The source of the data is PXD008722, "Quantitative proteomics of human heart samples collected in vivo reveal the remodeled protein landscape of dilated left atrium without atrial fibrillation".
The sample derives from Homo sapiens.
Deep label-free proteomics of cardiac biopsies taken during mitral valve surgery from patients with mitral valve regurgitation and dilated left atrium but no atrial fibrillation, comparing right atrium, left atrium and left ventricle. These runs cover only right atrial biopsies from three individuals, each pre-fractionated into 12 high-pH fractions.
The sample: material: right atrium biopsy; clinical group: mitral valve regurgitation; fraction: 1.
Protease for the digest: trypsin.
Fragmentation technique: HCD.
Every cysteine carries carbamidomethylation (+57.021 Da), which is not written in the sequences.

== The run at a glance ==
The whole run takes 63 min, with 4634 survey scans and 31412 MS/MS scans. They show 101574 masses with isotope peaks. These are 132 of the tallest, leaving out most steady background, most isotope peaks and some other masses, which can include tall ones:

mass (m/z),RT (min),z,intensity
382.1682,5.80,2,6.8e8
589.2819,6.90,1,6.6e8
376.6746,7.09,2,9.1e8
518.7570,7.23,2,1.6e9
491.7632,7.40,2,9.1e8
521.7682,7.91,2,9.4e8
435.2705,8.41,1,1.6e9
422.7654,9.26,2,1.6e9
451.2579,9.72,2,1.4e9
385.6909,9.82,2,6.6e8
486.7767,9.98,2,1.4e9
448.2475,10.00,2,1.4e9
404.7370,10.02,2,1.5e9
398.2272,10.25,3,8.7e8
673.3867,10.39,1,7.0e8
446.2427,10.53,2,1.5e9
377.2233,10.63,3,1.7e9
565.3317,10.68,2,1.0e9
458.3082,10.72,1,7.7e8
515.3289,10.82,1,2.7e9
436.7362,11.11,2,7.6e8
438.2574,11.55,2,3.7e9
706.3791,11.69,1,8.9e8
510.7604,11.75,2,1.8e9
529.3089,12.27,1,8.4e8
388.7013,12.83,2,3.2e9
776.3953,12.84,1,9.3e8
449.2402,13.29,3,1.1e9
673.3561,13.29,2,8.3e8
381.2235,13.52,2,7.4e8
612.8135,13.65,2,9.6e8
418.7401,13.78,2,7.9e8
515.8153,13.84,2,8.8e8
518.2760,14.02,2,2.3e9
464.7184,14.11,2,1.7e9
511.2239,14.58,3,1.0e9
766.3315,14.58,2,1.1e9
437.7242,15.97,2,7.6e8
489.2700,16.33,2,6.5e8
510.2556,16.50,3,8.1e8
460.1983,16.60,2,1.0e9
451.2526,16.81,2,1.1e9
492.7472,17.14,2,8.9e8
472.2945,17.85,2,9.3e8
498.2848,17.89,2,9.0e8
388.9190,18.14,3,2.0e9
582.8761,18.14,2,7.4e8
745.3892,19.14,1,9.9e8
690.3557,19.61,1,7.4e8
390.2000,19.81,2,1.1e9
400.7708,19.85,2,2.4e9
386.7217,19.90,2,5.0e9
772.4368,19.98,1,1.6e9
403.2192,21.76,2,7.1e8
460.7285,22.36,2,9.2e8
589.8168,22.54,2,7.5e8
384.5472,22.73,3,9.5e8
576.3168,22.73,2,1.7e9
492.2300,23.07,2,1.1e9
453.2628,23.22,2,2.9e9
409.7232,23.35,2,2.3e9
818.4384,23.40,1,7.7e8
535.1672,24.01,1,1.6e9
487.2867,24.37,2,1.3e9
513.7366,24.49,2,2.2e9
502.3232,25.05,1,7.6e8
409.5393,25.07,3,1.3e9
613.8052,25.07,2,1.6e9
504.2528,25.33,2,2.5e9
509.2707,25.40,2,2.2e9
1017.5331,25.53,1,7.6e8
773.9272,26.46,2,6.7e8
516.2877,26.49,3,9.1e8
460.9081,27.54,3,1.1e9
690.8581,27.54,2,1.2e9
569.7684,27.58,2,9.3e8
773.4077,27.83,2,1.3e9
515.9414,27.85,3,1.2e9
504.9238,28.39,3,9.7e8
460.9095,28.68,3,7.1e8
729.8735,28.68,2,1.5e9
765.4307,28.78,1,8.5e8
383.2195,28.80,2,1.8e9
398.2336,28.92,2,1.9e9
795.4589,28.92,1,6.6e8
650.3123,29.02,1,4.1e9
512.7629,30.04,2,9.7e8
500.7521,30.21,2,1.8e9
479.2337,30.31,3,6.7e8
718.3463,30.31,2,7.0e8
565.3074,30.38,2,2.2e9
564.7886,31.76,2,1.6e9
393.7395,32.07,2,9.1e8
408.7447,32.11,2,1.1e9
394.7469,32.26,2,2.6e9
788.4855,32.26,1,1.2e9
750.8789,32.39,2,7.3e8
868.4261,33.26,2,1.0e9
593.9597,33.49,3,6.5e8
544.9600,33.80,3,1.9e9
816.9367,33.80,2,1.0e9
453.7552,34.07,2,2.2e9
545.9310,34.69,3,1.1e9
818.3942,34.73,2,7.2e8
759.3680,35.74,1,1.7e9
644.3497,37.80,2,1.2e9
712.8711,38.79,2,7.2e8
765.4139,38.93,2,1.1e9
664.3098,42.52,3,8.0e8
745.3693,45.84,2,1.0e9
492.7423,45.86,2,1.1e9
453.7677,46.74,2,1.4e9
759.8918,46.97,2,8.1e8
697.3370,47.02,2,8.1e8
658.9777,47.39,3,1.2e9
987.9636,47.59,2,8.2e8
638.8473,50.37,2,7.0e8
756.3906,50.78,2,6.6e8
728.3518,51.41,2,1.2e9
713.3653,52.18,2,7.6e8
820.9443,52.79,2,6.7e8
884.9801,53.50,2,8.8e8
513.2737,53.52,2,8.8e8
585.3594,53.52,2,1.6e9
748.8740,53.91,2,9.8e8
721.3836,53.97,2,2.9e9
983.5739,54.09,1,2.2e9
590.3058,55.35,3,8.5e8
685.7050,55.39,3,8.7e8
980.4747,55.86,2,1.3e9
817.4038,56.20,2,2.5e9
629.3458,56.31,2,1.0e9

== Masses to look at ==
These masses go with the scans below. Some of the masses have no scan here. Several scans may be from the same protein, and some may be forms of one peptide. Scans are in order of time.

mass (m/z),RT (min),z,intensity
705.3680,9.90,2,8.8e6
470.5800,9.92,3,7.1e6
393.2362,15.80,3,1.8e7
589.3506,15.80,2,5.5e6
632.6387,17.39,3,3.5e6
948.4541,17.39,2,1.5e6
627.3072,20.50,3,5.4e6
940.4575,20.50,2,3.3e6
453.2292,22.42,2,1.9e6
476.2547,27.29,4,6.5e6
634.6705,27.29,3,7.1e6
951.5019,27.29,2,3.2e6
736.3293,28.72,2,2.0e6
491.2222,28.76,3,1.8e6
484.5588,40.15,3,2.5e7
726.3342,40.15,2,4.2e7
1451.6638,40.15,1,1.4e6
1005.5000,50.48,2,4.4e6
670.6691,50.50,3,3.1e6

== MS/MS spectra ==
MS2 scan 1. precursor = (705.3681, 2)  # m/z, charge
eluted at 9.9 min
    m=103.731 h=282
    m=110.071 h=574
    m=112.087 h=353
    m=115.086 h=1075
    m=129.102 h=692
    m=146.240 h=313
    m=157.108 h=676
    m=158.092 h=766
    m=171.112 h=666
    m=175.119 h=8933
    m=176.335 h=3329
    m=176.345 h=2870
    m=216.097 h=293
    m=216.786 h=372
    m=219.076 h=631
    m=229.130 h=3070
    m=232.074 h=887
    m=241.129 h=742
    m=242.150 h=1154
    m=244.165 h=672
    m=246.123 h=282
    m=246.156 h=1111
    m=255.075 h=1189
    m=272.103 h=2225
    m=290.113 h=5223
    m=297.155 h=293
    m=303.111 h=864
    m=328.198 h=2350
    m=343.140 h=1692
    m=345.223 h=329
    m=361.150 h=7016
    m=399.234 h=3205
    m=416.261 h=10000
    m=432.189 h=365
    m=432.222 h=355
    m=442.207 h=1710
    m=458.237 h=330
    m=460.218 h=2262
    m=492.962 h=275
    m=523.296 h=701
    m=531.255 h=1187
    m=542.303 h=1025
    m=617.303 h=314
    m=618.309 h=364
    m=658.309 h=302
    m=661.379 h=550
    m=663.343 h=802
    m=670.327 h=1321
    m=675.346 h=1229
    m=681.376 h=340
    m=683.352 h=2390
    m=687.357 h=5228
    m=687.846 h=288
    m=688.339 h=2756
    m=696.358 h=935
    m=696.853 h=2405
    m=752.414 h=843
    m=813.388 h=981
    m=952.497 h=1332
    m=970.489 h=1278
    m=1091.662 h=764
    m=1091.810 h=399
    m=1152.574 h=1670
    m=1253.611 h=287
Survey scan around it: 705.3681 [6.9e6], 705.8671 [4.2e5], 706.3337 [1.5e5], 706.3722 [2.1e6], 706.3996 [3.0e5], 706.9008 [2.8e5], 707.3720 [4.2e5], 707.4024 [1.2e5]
Fragment ions: 175.119 y1, 246.156 y2, 681.376 y7, 752.414 y8, 952.497 y10, 1152.574 y12, 458.237 b4, 658.309 b6, 970.489 b10, 618.309 b13^2, 157.108 y1-H2O, 158.092 y1-NH3, 229.130 y2-NH3, 432.222 y9-H2O^2, 241.129 b2-NH3, 696.358 prec-H2O^2, 696.853 prec-NH3^2, 242.150 internal AAV, 110.071 imm H, 112.087 imm R-NH3
Interpretation: TRAEAEAAAVHGAR [0.99]
From: RNA-binding protein 26 (RBM26, Q5T8P6)

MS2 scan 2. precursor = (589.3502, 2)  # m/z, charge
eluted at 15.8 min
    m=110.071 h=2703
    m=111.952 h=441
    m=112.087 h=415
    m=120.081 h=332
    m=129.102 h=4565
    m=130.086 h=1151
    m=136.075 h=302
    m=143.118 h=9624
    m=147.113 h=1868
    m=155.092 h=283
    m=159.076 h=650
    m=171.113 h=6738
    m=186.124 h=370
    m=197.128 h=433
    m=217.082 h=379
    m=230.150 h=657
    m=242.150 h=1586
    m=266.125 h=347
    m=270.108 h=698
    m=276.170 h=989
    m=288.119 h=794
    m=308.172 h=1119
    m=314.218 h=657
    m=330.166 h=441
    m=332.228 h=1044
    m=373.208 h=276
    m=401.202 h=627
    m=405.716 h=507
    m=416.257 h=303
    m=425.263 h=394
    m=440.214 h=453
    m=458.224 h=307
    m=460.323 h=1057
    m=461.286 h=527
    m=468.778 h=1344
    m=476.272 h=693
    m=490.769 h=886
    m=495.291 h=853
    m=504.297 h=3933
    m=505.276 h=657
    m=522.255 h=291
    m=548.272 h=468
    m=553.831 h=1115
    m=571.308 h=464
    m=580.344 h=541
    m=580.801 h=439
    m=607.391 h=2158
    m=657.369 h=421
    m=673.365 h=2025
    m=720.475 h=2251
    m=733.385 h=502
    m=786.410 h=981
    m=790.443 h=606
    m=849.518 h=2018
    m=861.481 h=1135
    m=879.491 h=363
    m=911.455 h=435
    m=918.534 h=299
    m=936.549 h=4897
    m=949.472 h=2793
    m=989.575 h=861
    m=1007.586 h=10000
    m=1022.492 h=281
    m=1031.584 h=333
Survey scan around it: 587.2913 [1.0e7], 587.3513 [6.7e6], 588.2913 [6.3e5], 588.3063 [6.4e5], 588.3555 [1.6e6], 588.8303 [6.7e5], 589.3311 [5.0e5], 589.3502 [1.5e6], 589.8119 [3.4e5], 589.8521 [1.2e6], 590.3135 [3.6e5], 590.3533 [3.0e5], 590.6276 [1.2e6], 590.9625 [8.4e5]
Fragment ions: 147.113 y1, 332.228 y3, 460.323 y4, 607.391 y5, 720.475 y6, 849.518 y7, 425.263 y7^2, 936.549 y8, 468.778 y8^2, 1007.586 y9, 504.297 y9^2, 553.831 y10^2, 171.113 b2, 242.150 b3, 458.224 b5, 571.308 b6, 1031.584 b10, 129.102 y1-H2O, 130.086 y1-NH3, 314.218 y3-H2O, 416.257 y7-H2O^2, 918.534 y8-H2O, 989.575 y9-H2O, 495.291 y9-H2O^2, 440.214 b5-H2O, 143.118 a2, 580.344 prec-H2O^2, 159.076 internal AS, 186.124 internal KG, 217.082 internal SE, 270.108 internal ASE-H2O, 276.170 internal FK, 288.119 internal ASE, 330.166 internal SEI, 401.202 internal ASEI, 461.286 internal FKGK, 120.081 imm F
Interpretation: AVASEIFKGKK [0.99]
From: Unconventional myosin-Ic (MYO1C, O00159)

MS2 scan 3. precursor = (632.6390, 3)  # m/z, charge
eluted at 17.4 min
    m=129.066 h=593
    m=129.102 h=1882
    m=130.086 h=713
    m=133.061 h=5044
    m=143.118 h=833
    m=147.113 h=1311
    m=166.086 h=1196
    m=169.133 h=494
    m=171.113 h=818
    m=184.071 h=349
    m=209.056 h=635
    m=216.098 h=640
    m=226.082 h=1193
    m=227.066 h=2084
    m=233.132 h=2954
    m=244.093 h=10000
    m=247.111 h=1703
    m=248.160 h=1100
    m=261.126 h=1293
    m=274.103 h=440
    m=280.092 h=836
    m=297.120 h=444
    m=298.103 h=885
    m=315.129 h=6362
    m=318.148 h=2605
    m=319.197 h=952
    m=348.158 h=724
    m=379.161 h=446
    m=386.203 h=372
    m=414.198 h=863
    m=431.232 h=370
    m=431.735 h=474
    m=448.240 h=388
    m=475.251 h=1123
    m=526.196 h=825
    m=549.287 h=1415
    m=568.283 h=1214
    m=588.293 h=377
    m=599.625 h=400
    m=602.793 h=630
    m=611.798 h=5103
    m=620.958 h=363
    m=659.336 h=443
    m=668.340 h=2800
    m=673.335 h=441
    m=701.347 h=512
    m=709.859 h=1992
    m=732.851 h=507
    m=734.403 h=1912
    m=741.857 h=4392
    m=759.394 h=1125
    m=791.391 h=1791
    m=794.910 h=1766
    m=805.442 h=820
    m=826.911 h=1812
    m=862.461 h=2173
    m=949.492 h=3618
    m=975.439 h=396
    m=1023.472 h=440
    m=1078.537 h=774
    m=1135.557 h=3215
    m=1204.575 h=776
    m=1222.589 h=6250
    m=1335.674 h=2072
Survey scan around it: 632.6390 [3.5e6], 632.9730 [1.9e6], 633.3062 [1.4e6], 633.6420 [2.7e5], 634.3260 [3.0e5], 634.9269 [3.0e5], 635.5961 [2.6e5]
Fragment ions: 147.113 y1, 248.160 y2, 319.197 y3, 448.240 y4, 549.287 y5, 734.403 y7, 805.442 y8, 862.461 y9, 431.735 y9^2, 949.492 y10, 475.251 y10^2, 1078.537 y11, 1135.557 y12, 568.283 y12^2, 1222.589 y13, 611.798 y13^2, 1335.674 y14, 668.340 y14^2, 741.857 y15^2, 791.391 y16^2, 826.911 y17^2, 244.093 b2, 315.129 b3, 414.198 b4, 129.102 y1-H2O, 130.086 y1-NH3, 1204.575 y13-H2O, 602.793 y13-H2O^2, 659.336 y14-H2O^2, 709.859 y15-CH4SO^2, 732.851 y15-H2O^2, 759.394 y16-CH4SO^2, 794.910 y17-CH4SO^2, 226.082 b2-H2O, 227.066 b2-NH3, 297.120 b3-H2O, 298.103 b3-NH3, 216.098 a2, 386.203 a4, 129.066 internal GA, 143.118 internal AV-CO, 171.113 internal AV, 233.132 internal M[+15.9949]I-CO, 247.111 internal VM[+15.9949], 261.126 internal M[+15.9949]I, 274.103 internal SGE, 318.148 internal AVM[+15.9949], 348.158 internal M[+15.9949]IS, 431.232 internal AVM[+15.9949]I
Interpretation: DQAVM[+15.9949]ISGESGAGKTEATK [0.99]
From: Unconventional myosin-Ic (MYO1C, O00159)

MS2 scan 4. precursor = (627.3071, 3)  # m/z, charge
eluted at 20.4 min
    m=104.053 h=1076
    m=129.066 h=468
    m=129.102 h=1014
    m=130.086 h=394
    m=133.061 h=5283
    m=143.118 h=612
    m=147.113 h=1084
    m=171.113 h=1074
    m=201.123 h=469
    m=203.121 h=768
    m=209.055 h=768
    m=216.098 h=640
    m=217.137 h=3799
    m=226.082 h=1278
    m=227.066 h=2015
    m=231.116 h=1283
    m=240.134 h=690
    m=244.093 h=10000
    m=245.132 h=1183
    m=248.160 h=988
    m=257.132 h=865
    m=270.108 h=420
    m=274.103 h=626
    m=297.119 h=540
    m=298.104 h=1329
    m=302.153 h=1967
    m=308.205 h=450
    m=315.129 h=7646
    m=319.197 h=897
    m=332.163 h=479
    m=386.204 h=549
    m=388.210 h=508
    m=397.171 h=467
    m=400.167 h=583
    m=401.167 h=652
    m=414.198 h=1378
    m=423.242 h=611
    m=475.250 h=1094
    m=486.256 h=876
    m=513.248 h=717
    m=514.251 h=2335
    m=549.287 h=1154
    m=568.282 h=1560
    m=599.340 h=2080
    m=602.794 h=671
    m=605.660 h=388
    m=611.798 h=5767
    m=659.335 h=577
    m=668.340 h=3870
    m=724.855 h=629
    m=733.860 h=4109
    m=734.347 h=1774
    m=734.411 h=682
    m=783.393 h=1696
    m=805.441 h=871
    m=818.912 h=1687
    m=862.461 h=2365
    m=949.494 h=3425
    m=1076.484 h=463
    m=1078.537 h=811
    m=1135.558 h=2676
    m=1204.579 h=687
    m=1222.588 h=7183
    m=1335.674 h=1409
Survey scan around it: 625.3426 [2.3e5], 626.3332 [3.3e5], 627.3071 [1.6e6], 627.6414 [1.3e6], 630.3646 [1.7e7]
Relative to scan 3, this peptide measures about 16.00 Da lighter. Shared peaks include that scan's y10^2, y11, y12, y12^2, y13, y13^2, y14 and y14^2. Moved by the same mass, divided by the ion's charge: that scan's y15^2 to 733.860, y16^2 to 783.393, y17^2 to 818.912.
Fragment ions: 147.113 y1, 248.160 y2, 319.197 y3, 549.287 y5, 805.441 y8, 862.461 y9, 949.494 y10, 475.250 y10^2, 1078.537 y11, 1135.558 y12, 568.282 y12^2, 1222.588 y13, 611.798 y13^2, 1335.674 y14, 668.340 y14^2, 733.860 y15^2, 783.393 y16^2, 818.912 y17^2, 244.093 b2, 315.129 b3, 414.198 b4, 129.102 y1-H2O, 130.086 y1-NH3, 1204.579 y13-H2O, 602.794 y13-H2O^2, 659.335 y14-H2O^2, 724.855 y15-H2O^2, 226.082 b2-H2O, 227.066 b2-NH3, 297.119 b3-H2O, 298.104 b3-NH3, 397.171 b4-NH3, 216.098 a2, 386.204 a4, 129.066 internal GA, 143.118 internal AV-CO, 171.113 internal AV, 201.123 internal IS, 203.121 internal VM-CO, 217.137 internal MI-CO, 231.116 internal VM, 245.132 internal MI, 274.103 internal SGE, 302.153 internal AVM, 332.163 internal MIS, 104.053 imm M
Interpretation: DQAVMISGESGAGKTEATK [0.99]
From: Unconventional myosin-Ic (MYO1C, O00159)

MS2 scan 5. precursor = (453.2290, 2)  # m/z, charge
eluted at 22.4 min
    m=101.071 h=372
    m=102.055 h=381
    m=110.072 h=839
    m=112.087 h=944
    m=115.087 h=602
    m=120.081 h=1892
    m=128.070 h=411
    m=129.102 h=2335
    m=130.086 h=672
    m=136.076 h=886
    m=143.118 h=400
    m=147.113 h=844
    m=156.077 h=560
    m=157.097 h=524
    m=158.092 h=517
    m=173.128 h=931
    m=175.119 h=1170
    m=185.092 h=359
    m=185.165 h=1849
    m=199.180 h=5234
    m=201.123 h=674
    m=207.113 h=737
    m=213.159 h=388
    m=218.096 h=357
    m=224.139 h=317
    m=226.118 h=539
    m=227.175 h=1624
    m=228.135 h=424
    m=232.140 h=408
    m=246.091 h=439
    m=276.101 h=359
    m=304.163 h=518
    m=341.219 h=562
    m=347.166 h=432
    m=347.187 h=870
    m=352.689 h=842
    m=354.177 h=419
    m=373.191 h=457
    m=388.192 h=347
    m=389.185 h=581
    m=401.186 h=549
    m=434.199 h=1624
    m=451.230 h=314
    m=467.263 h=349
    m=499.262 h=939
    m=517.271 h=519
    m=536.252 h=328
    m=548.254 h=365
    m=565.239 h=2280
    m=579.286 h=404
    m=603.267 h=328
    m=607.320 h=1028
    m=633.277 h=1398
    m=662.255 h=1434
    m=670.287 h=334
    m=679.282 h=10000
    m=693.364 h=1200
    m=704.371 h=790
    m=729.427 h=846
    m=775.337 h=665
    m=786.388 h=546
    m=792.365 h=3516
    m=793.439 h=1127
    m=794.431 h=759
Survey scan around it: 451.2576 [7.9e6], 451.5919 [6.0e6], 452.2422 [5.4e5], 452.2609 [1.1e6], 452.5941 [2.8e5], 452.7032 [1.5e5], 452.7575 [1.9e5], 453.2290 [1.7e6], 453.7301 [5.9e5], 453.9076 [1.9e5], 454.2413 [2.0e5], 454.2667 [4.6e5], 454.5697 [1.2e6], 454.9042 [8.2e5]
Fragment ions: 175.119 y1, 232.140 y2, 347.166 y3, 434.199 y4, 565.239 y5, 679.282 y6, 792.365 y7, 227.175 b2, 341.219 b3, 158.092 y1-NH3, 662.255 y6-NH3, 775.337 y7-NH3, 199.180 a2, 218.096 internal NM-CO, 228.135 internal LN, 246.091 internal NM, 112.087 imm R-NH3
Interpretation: ILNMSS[+27.9949]GR [0.85]
From: 3-hydroxyisobutyrate dehydrogenase, mitochondrial (HIBADH, P31937)

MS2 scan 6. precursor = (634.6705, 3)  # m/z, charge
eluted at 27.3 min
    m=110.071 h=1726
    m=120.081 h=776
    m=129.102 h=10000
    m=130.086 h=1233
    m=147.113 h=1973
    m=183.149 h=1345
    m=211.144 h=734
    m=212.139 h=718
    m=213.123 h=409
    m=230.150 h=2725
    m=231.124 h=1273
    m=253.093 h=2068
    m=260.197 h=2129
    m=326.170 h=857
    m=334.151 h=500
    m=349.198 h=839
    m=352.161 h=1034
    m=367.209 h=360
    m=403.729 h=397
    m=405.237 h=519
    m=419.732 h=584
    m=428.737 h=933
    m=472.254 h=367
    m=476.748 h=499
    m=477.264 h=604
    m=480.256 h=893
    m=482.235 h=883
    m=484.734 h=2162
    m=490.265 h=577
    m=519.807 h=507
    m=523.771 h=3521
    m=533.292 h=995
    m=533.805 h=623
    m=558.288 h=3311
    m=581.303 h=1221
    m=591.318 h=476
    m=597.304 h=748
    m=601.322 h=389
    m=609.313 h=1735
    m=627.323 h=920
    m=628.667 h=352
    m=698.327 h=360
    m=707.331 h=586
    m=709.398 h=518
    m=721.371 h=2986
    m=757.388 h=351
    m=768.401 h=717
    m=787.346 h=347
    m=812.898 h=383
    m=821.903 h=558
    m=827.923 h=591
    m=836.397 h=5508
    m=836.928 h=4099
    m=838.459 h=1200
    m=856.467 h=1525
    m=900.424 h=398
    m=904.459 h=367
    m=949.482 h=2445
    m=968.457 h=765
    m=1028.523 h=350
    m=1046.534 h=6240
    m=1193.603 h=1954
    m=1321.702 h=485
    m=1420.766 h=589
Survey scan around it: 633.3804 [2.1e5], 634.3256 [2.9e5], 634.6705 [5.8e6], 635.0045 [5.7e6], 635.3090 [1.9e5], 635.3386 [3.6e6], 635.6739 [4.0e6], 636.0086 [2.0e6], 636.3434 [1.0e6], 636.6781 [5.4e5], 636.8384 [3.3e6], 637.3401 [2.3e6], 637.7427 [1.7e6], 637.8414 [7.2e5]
Fragment ions: 147.113 y1, 260.197 y2, 533.292 y5, 721.371 y7, 836.397 y8, 949.482 y9, 1046.534 y10, 523.771 y10^2, 1193.603 y11, 597.304 y11^2, 1321.702 y12, 1420.766 y13, 768.401 y14^2, 836.928 y15^2, 558.288 y15^3, 230.150 b2, 367.209 b3, 482.235 b4, 581.303 b5, 709.398 b6, 856.467 b7, 428.737 b7^2, 477.264 b8^2, 533.805 b9^2, 591.318 b10^2, 757.388 b14^2, 821.903 b15^2, 129.102 y1-H2O, 130.086 y1-NH3, 1028.523 y10-H2O, 827.923 y15-H2O^2, 212.139 b2-H2O, 213.123 b2-NH3, 349.198 b3-H2O, 838.459 b7-H2O, 419.732 b7-H2O^2, 812.898 b15-H2O^2, 628.667 prec-H2O^3, 183.149 internal PL-CO, 211.144 internal PL, 253.093 internal HD, 326.170 internal PLD, 352.161 internal HDV, 480.256 internal KHDV, 490.265 internal DVKF, 110.071 imm H, 120.081 imm F
Interpretation: TKHDVKFPLDSTGSELK [0.99]
From: Ubiquitin domain-containing protein UBFD1 (UBFD1, O14562)

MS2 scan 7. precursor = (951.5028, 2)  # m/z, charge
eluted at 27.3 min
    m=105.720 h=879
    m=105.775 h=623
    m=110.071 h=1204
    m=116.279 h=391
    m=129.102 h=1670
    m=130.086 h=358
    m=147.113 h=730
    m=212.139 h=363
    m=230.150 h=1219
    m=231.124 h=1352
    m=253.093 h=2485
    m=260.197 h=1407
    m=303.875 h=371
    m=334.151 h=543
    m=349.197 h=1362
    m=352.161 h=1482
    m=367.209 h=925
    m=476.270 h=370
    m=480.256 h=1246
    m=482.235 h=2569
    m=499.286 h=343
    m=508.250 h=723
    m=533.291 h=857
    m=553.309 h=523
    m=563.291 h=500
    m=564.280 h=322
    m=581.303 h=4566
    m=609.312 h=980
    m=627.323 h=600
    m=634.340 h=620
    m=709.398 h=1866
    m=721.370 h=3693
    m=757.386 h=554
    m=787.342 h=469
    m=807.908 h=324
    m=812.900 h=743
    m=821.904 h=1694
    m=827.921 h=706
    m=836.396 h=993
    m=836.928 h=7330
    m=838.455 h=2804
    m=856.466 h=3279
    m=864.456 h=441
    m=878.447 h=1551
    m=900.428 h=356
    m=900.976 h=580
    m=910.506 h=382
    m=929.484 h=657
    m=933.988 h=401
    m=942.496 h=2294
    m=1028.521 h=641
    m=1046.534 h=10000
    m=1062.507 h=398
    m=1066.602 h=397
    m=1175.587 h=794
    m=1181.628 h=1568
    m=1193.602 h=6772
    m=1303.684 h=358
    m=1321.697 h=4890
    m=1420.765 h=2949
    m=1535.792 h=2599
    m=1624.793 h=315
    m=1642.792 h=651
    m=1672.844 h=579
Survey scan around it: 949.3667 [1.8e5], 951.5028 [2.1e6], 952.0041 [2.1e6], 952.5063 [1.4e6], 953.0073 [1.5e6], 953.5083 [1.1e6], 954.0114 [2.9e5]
Same neutral mass as scan 6, at another charge and at about the same time. The peaks in common include that scan's y5, y7, y8, y10, y11, y12, y13 and y15^2.
Fragment ions: 147.113 y1, 260.197 y2, 476.270 y4, 533.291 y5, 634.340 y6, 721.370 y7, 836.396 y8, 1046.534 y10, 1193.602 y11, 1321.697 y12, 1420.765 y13, 1535.792 y14, 1672.844 y15, 836.928 y15^2, 900.976 y16^2, 230.150 b2, 367.209 b3, 482.235 b4, 581.303 b5, 709.398 b6, 856.466 b7, 1066.602 b9, 1181.628 b10, 757.386 b14^2, 1642.792 b15, 821.904 b15^2, 878.447 b16^2, 129.102 y1-H2O, 130.086 y1-NH3, 1028.521 y10-H2O, 1175.587 y11-H2O, 1303.684 y12-H2O, 827.921 y15-H2O^2, 212.139 b2-H2O, 349.197 b3-H2O, 563.291 b5-H2O, 564.280 b5-NH3, 838.455 b7-H2O, 1624.793 b15-H2O, 812.900 b15-H2O^2, 553.309 a5, 942.496 prec-H2O^2, 253.093 internal HD, 352.161 internal HDV, 480.256 internal KHDV, 110.071 imm H
Interpretation: TKHDVKFPLDSTGSELK [0.99]
From: Ubiquitin domain-containing protein UBFD1 (UBFD1, O14562)

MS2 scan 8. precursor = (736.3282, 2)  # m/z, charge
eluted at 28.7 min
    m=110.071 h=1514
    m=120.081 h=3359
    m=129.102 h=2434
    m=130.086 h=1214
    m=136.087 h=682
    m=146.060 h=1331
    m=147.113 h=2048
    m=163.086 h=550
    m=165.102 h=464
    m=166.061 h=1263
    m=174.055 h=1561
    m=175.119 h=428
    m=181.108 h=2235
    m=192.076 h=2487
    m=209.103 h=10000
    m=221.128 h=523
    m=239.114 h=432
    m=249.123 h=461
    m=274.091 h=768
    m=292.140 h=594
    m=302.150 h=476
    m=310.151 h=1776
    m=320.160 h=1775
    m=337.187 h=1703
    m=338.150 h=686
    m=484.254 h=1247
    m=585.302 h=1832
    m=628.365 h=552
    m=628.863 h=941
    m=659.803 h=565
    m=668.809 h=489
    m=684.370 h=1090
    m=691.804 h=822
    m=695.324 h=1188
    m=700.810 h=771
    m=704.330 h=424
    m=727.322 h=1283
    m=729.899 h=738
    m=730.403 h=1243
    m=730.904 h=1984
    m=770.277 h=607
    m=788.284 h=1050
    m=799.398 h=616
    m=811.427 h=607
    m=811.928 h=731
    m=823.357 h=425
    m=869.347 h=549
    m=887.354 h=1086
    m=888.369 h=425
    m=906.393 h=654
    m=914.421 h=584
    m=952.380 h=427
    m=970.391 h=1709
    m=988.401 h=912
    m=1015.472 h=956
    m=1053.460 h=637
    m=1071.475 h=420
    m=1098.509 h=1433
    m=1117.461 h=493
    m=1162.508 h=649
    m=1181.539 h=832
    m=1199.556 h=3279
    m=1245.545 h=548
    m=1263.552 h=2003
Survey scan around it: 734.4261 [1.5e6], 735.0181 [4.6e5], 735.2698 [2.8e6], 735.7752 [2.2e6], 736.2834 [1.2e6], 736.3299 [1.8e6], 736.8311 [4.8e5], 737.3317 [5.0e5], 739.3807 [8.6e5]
Fragment ions: 147.113 y1, 337.187 y2, 484.254 y3, 585.302 y4, 684.370 y5, 799.398 y6, 914.421 y7, 1015.472 y8, 1162.508 y9, 1263.552 y10, 700.810 y11^2, 209.103 b2, 310.151 b3, 788.284 b7, 887.354 b8, 988.401 b9, 129.102 y1-H2O, 130.086 y1-NH3, 320.160 y2-NH3, 1098.509 y9-CH4SO, 1199.556 y10-CH4SO, 1245.545 y10-H2O, 668.809 y11-CH4SO^2, 691.804 y11-H2O^2, 292.140 b3-H2O, 770.277 b7-H2O, 823.357 b8-CH4SO, 869.347 b8-H2O, 970.391 b9-H2O, 1071.475 b10-CH4SO, 1117.461 b10-H2O, 181.108 a2, 704.330 prec-CH4SO^2, 727.322 prec-H2O^2, 221.128 internal TF-CO, 239.114 internal HT, 249.123 internal TF, 338.150 internal FW[+3.9949], 110.071 imm H, 120.081 imm F
Interpretation: AHTM[+15.9949]TDDVTFW[+3.9949]K [0.90]
From: Clathrin heavy chain 1 (CLTC, Q00610)

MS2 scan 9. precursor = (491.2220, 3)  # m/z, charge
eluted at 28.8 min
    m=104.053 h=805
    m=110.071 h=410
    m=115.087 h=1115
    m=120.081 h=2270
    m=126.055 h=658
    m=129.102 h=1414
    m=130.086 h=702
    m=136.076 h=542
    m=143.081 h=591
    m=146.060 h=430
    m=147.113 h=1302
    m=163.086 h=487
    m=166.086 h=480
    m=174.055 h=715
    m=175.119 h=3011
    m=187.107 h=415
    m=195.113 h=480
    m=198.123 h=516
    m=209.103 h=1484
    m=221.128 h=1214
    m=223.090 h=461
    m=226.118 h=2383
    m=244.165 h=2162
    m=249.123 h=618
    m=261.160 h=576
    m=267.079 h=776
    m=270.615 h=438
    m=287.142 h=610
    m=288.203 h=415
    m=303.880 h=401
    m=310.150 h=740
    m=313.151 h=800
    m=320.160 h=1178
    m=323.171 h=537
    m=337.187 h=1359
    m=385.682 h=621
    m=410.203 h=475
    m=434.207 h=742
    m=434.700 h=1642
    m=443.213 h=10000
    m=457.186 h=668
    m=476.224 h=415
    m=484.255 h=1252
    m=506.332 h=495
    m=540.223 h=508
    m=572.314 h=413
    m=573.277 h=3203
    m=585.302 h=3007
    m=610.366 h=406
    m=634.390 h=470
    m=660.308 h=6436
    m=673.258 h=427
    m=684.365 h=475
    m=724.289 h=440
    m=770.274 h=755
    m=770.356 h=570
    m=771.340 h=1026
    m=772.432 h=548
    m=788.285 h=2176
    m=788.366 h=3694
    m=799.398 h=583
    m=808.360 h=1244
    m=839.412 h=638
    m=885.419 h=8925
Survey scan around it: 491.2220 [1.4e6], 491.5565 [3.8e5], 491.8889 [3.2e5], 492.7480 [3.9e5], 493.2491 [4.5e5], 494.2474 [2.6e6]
Same neutral mass as scan 8, in a different charge state and at about the same time. Recurring here: scan 8's b3, b7, y1, y2, y3, y4, y5 and y6.
Fragment ions: 147.113 y1, 337.187 y2, 484.255 y3, 585.302 y4, 684.365 y5, 799.398 y6, 209.103 b2, 310.150 b3, 457.186 b4, 673.258 b6, 788.285 b7, 129.102 y1-H2O, 130.086 y1-NH3, 320.160 y2-NH3, 540.223 b5-H2O, 270.615 b5-H2O^2, 724.289 b7-CH4SO, 770.274 b7-H2O, 104.053 imm M, 110.071 imm H, 120.081 imm F
Interpretation: AHTM[+15.9949]TDDVTFW[+3.9949]K [0.90]
From: Clathrin heavy chain 1 (CLTC, Q00610)

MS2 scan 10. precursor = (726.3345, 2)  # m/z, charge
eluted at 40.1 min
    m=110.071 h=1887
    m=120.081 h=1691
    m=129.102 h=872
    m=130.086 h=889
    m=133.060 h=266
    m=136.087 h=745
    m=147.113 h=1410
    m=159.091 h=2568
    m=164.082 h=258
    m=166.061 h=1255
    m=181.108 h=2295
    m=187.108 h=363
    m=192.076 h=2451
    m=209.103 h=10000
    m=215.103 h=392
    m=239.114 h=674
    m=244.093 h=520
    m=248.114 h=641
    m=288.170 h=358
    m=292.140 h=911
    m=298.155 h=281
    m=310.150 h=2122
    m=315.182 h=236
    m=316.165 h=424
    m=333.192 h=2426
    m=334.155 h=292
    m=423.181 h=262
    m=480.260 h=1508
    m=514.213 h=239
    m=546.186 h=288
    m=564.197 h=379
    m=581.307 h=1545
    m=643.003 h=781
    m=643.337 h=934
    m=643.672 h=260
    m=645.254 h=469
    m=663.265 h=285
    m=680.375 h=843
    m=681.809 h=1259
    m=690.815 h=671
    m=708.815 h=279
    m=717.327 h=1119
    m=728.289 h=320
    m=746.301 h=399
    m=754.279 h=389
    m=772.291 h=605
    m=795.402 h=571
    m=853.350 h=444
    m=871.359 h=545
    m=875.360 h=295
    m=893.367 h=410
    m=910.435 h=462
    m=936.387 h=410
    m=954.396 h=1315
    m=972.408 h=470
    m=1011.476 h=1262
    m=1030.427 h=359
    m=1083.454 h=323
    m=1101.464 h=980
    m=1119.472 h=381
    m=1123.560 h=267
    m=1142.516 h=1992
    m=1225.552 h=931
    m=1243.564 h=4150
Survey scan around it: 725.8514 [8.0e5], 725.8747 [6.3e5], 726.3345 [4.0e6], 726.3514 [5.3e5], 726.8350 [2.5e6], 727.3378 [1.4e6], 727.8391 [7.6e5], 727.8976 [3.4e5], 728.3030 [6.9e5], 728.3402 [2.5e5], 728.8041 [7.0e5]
Against scan 8, this peptide measures about 19.99 Da lighter. The peaks in common include scan 8's b2, b3 and y1. Moved by the same mass, divided by the ion's charge: that scan's y9 to 1142.516, y10 to 1243.564, y11^2 to 690.815.
Fragment ions: 147.113 y1, 333.192 y2, 480.260 y3, 581.307 y4, 680.375 y5, 795.402 y6, 910.435 y7, 1011.476 y8, 1142.516 y9, 1243.564 y10, 690.815 y11^2, 209.103 b2, 310.150 b3, 772.291 b7, 871.359 b8, 972.408 b9, 1119.472 b10, 129.102 y1-H2O, 130.086 y1-NH3, 315.182 y2-H2O, 316.165 y2-NH3, 1225.552 y10-H2O, 681.809 y11-H2O^2, 292.140 b3-H2O, 423.181 b4-H2O, 754.279 b7-H2O, 853.350 b8-H2O, 954.396 b9-H2O, 1101.464 b10-H2O, 181.108 a2, 717.327 prec-H2O^2, 187.108 internal DV-CO, 215.103 internal DV, 239.114 internal HT, 334.155 internal FW, 110.071 imm H, 120.081 imm F, 159.091 imm W
Interpretation: AHTMTDDVTFWK [0.99]
From: Clathrin heavy chain 1 (CLTC, Q00610)

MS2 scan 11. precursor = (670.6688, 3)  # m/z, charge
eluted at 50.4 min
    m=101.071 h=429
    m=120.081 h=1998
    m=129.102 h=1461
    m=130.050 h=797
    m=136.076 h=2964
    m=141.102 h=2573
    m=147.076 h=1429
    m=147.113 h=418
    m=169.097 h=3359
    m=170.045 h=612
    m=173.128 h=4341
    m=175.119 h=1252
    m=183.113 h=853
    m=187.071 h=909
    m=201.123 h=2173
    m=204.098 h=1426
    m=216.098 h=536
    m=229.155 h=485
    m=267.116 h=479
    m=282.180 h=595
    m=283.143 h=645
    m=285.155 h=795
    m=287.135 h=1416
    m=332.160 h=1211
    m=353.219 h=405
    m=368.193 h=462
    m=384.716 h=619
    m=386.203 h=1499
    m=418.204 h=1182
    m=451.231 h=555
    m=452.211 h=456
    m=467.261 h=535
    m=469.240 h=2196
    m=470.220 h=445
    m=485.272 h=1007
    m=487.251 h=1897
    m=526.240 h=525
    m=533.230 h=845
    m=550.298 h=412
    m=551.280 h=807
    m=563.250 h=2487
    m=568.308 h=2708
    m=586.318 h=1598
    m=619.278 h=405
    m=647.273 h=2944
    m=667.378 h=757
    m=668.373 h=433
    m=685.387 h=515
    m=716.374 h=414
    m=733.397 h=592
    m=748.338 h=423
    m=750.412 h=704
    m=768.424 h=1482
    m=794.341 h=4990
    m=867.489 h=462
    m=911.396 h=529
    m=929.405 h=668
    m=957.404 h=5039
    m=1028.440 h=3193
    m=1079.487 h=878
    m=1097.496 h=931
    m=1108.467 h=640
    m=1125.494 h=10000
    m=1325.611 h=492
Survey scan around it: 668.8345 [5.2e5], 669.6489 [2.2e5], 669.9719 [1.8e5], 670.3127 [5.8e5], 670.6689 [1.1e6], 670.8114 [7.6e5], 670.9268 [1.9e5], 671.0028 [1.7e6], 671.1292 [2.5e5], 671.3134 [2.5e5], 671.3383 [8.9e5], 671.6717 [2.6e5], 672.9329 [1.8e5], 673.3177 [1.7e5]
Fragment ions: 175.119 y1, 418.204 y3, 533.230 y4, 267.116 y4^2, 647.273 y5, 794.341 y6, 957.404 y7, 1028.440 y8, 1125.494 y9, 563.250 y9^2, 1325.611 y11, 201.123 b2, 487.251 b5, 586.318 b6, 685.387 b7, 1108.467 y9-NH3, 183.113 b2-H2O, 469.240 b5-H2O, 470.220 b5-NH3, 568.308 b6-H2O, 667.378 b7-H2O, 768.424 b8-H2O, 867.489 b9-H2O, 173.128 a2, 141.102 internal PA-CO, 169.097 internal PA, 216.098 internal TN, 285.155 internal NAV, 287.135 internal TNA, 332.160 internal PAY, 386.203 internal VTNA, 101.071 imm Q, 120.081 imm F, 136.076 imm Y
Interpretation: TVTNAVVTVPAYFNDS[+27.9949]QR [0.90]
From: Heat shock cognate 71 kDa protein (HSPA8, P11142)

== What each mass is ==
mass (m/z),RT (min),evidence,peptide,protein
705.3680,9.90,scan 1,TRAEAEAAAVHGAR,RBM26
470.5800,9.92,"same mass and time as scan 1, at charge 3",TRAEAEAAAVHGAR,RBM26
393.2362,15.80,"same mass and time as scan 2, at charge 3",AVASEIFKGKK,MYO1C
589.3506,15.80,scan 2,AVASEIFKGKK,MYO1C
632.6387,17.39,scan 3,DQAVM[+15.9949]ISGESGAGKTEATK,MYO1C
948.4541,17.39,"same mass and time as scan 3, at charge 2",DQAVM[+15.9949]ISGESGAGKTEATK,MYO1C
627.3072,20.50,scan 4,DQAVMISGESGAGKTEATK,MYO1C
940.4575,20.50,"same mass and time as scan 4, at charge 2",DQAVMISGESGAGKTEATK,MYO1C
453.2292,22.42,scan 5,ILNMSS[+27.9949]GR,HIBADH
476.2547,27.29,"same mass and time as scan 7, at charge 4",TKHDVKFPLDSTGSELK,UBFD1
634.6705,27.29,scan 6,TKHDVKFPLDSTGSELK,UBFD1
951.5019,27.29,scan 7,TKHDVKFPLDSTGSELK,UBFD1
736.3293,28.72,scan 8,AHTM[+15.9949]TDDVTFW[+3.9949]K,CLTC
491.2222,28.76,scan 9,AHTM[+15.9949]TDDVTFW[+3.9949]K,CLTC
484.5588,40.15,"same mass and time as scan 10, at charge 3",AHTMTDDVTFWK,CLTC
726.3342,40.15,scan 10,AHTMTDDVTFWK,CLTC
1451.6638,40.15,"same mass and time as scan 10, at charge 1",AHTMTDDVTFWK,CLTC
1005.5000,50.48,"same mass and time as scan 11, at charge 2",TVTNAVVTVPAYFNDS[+27.9949]QR,HSPA8
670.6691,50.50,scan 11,TVTNAVVTVPAYFNDS[+27.9949]QR,HSPA8

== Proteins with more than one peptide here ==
- Scans 2, 3 and 4: 2 peptides of Unconventional myosin-Ic (MYO1C, O00159). These scans cover residues 133-151 and 875-885 of its 1063 residues.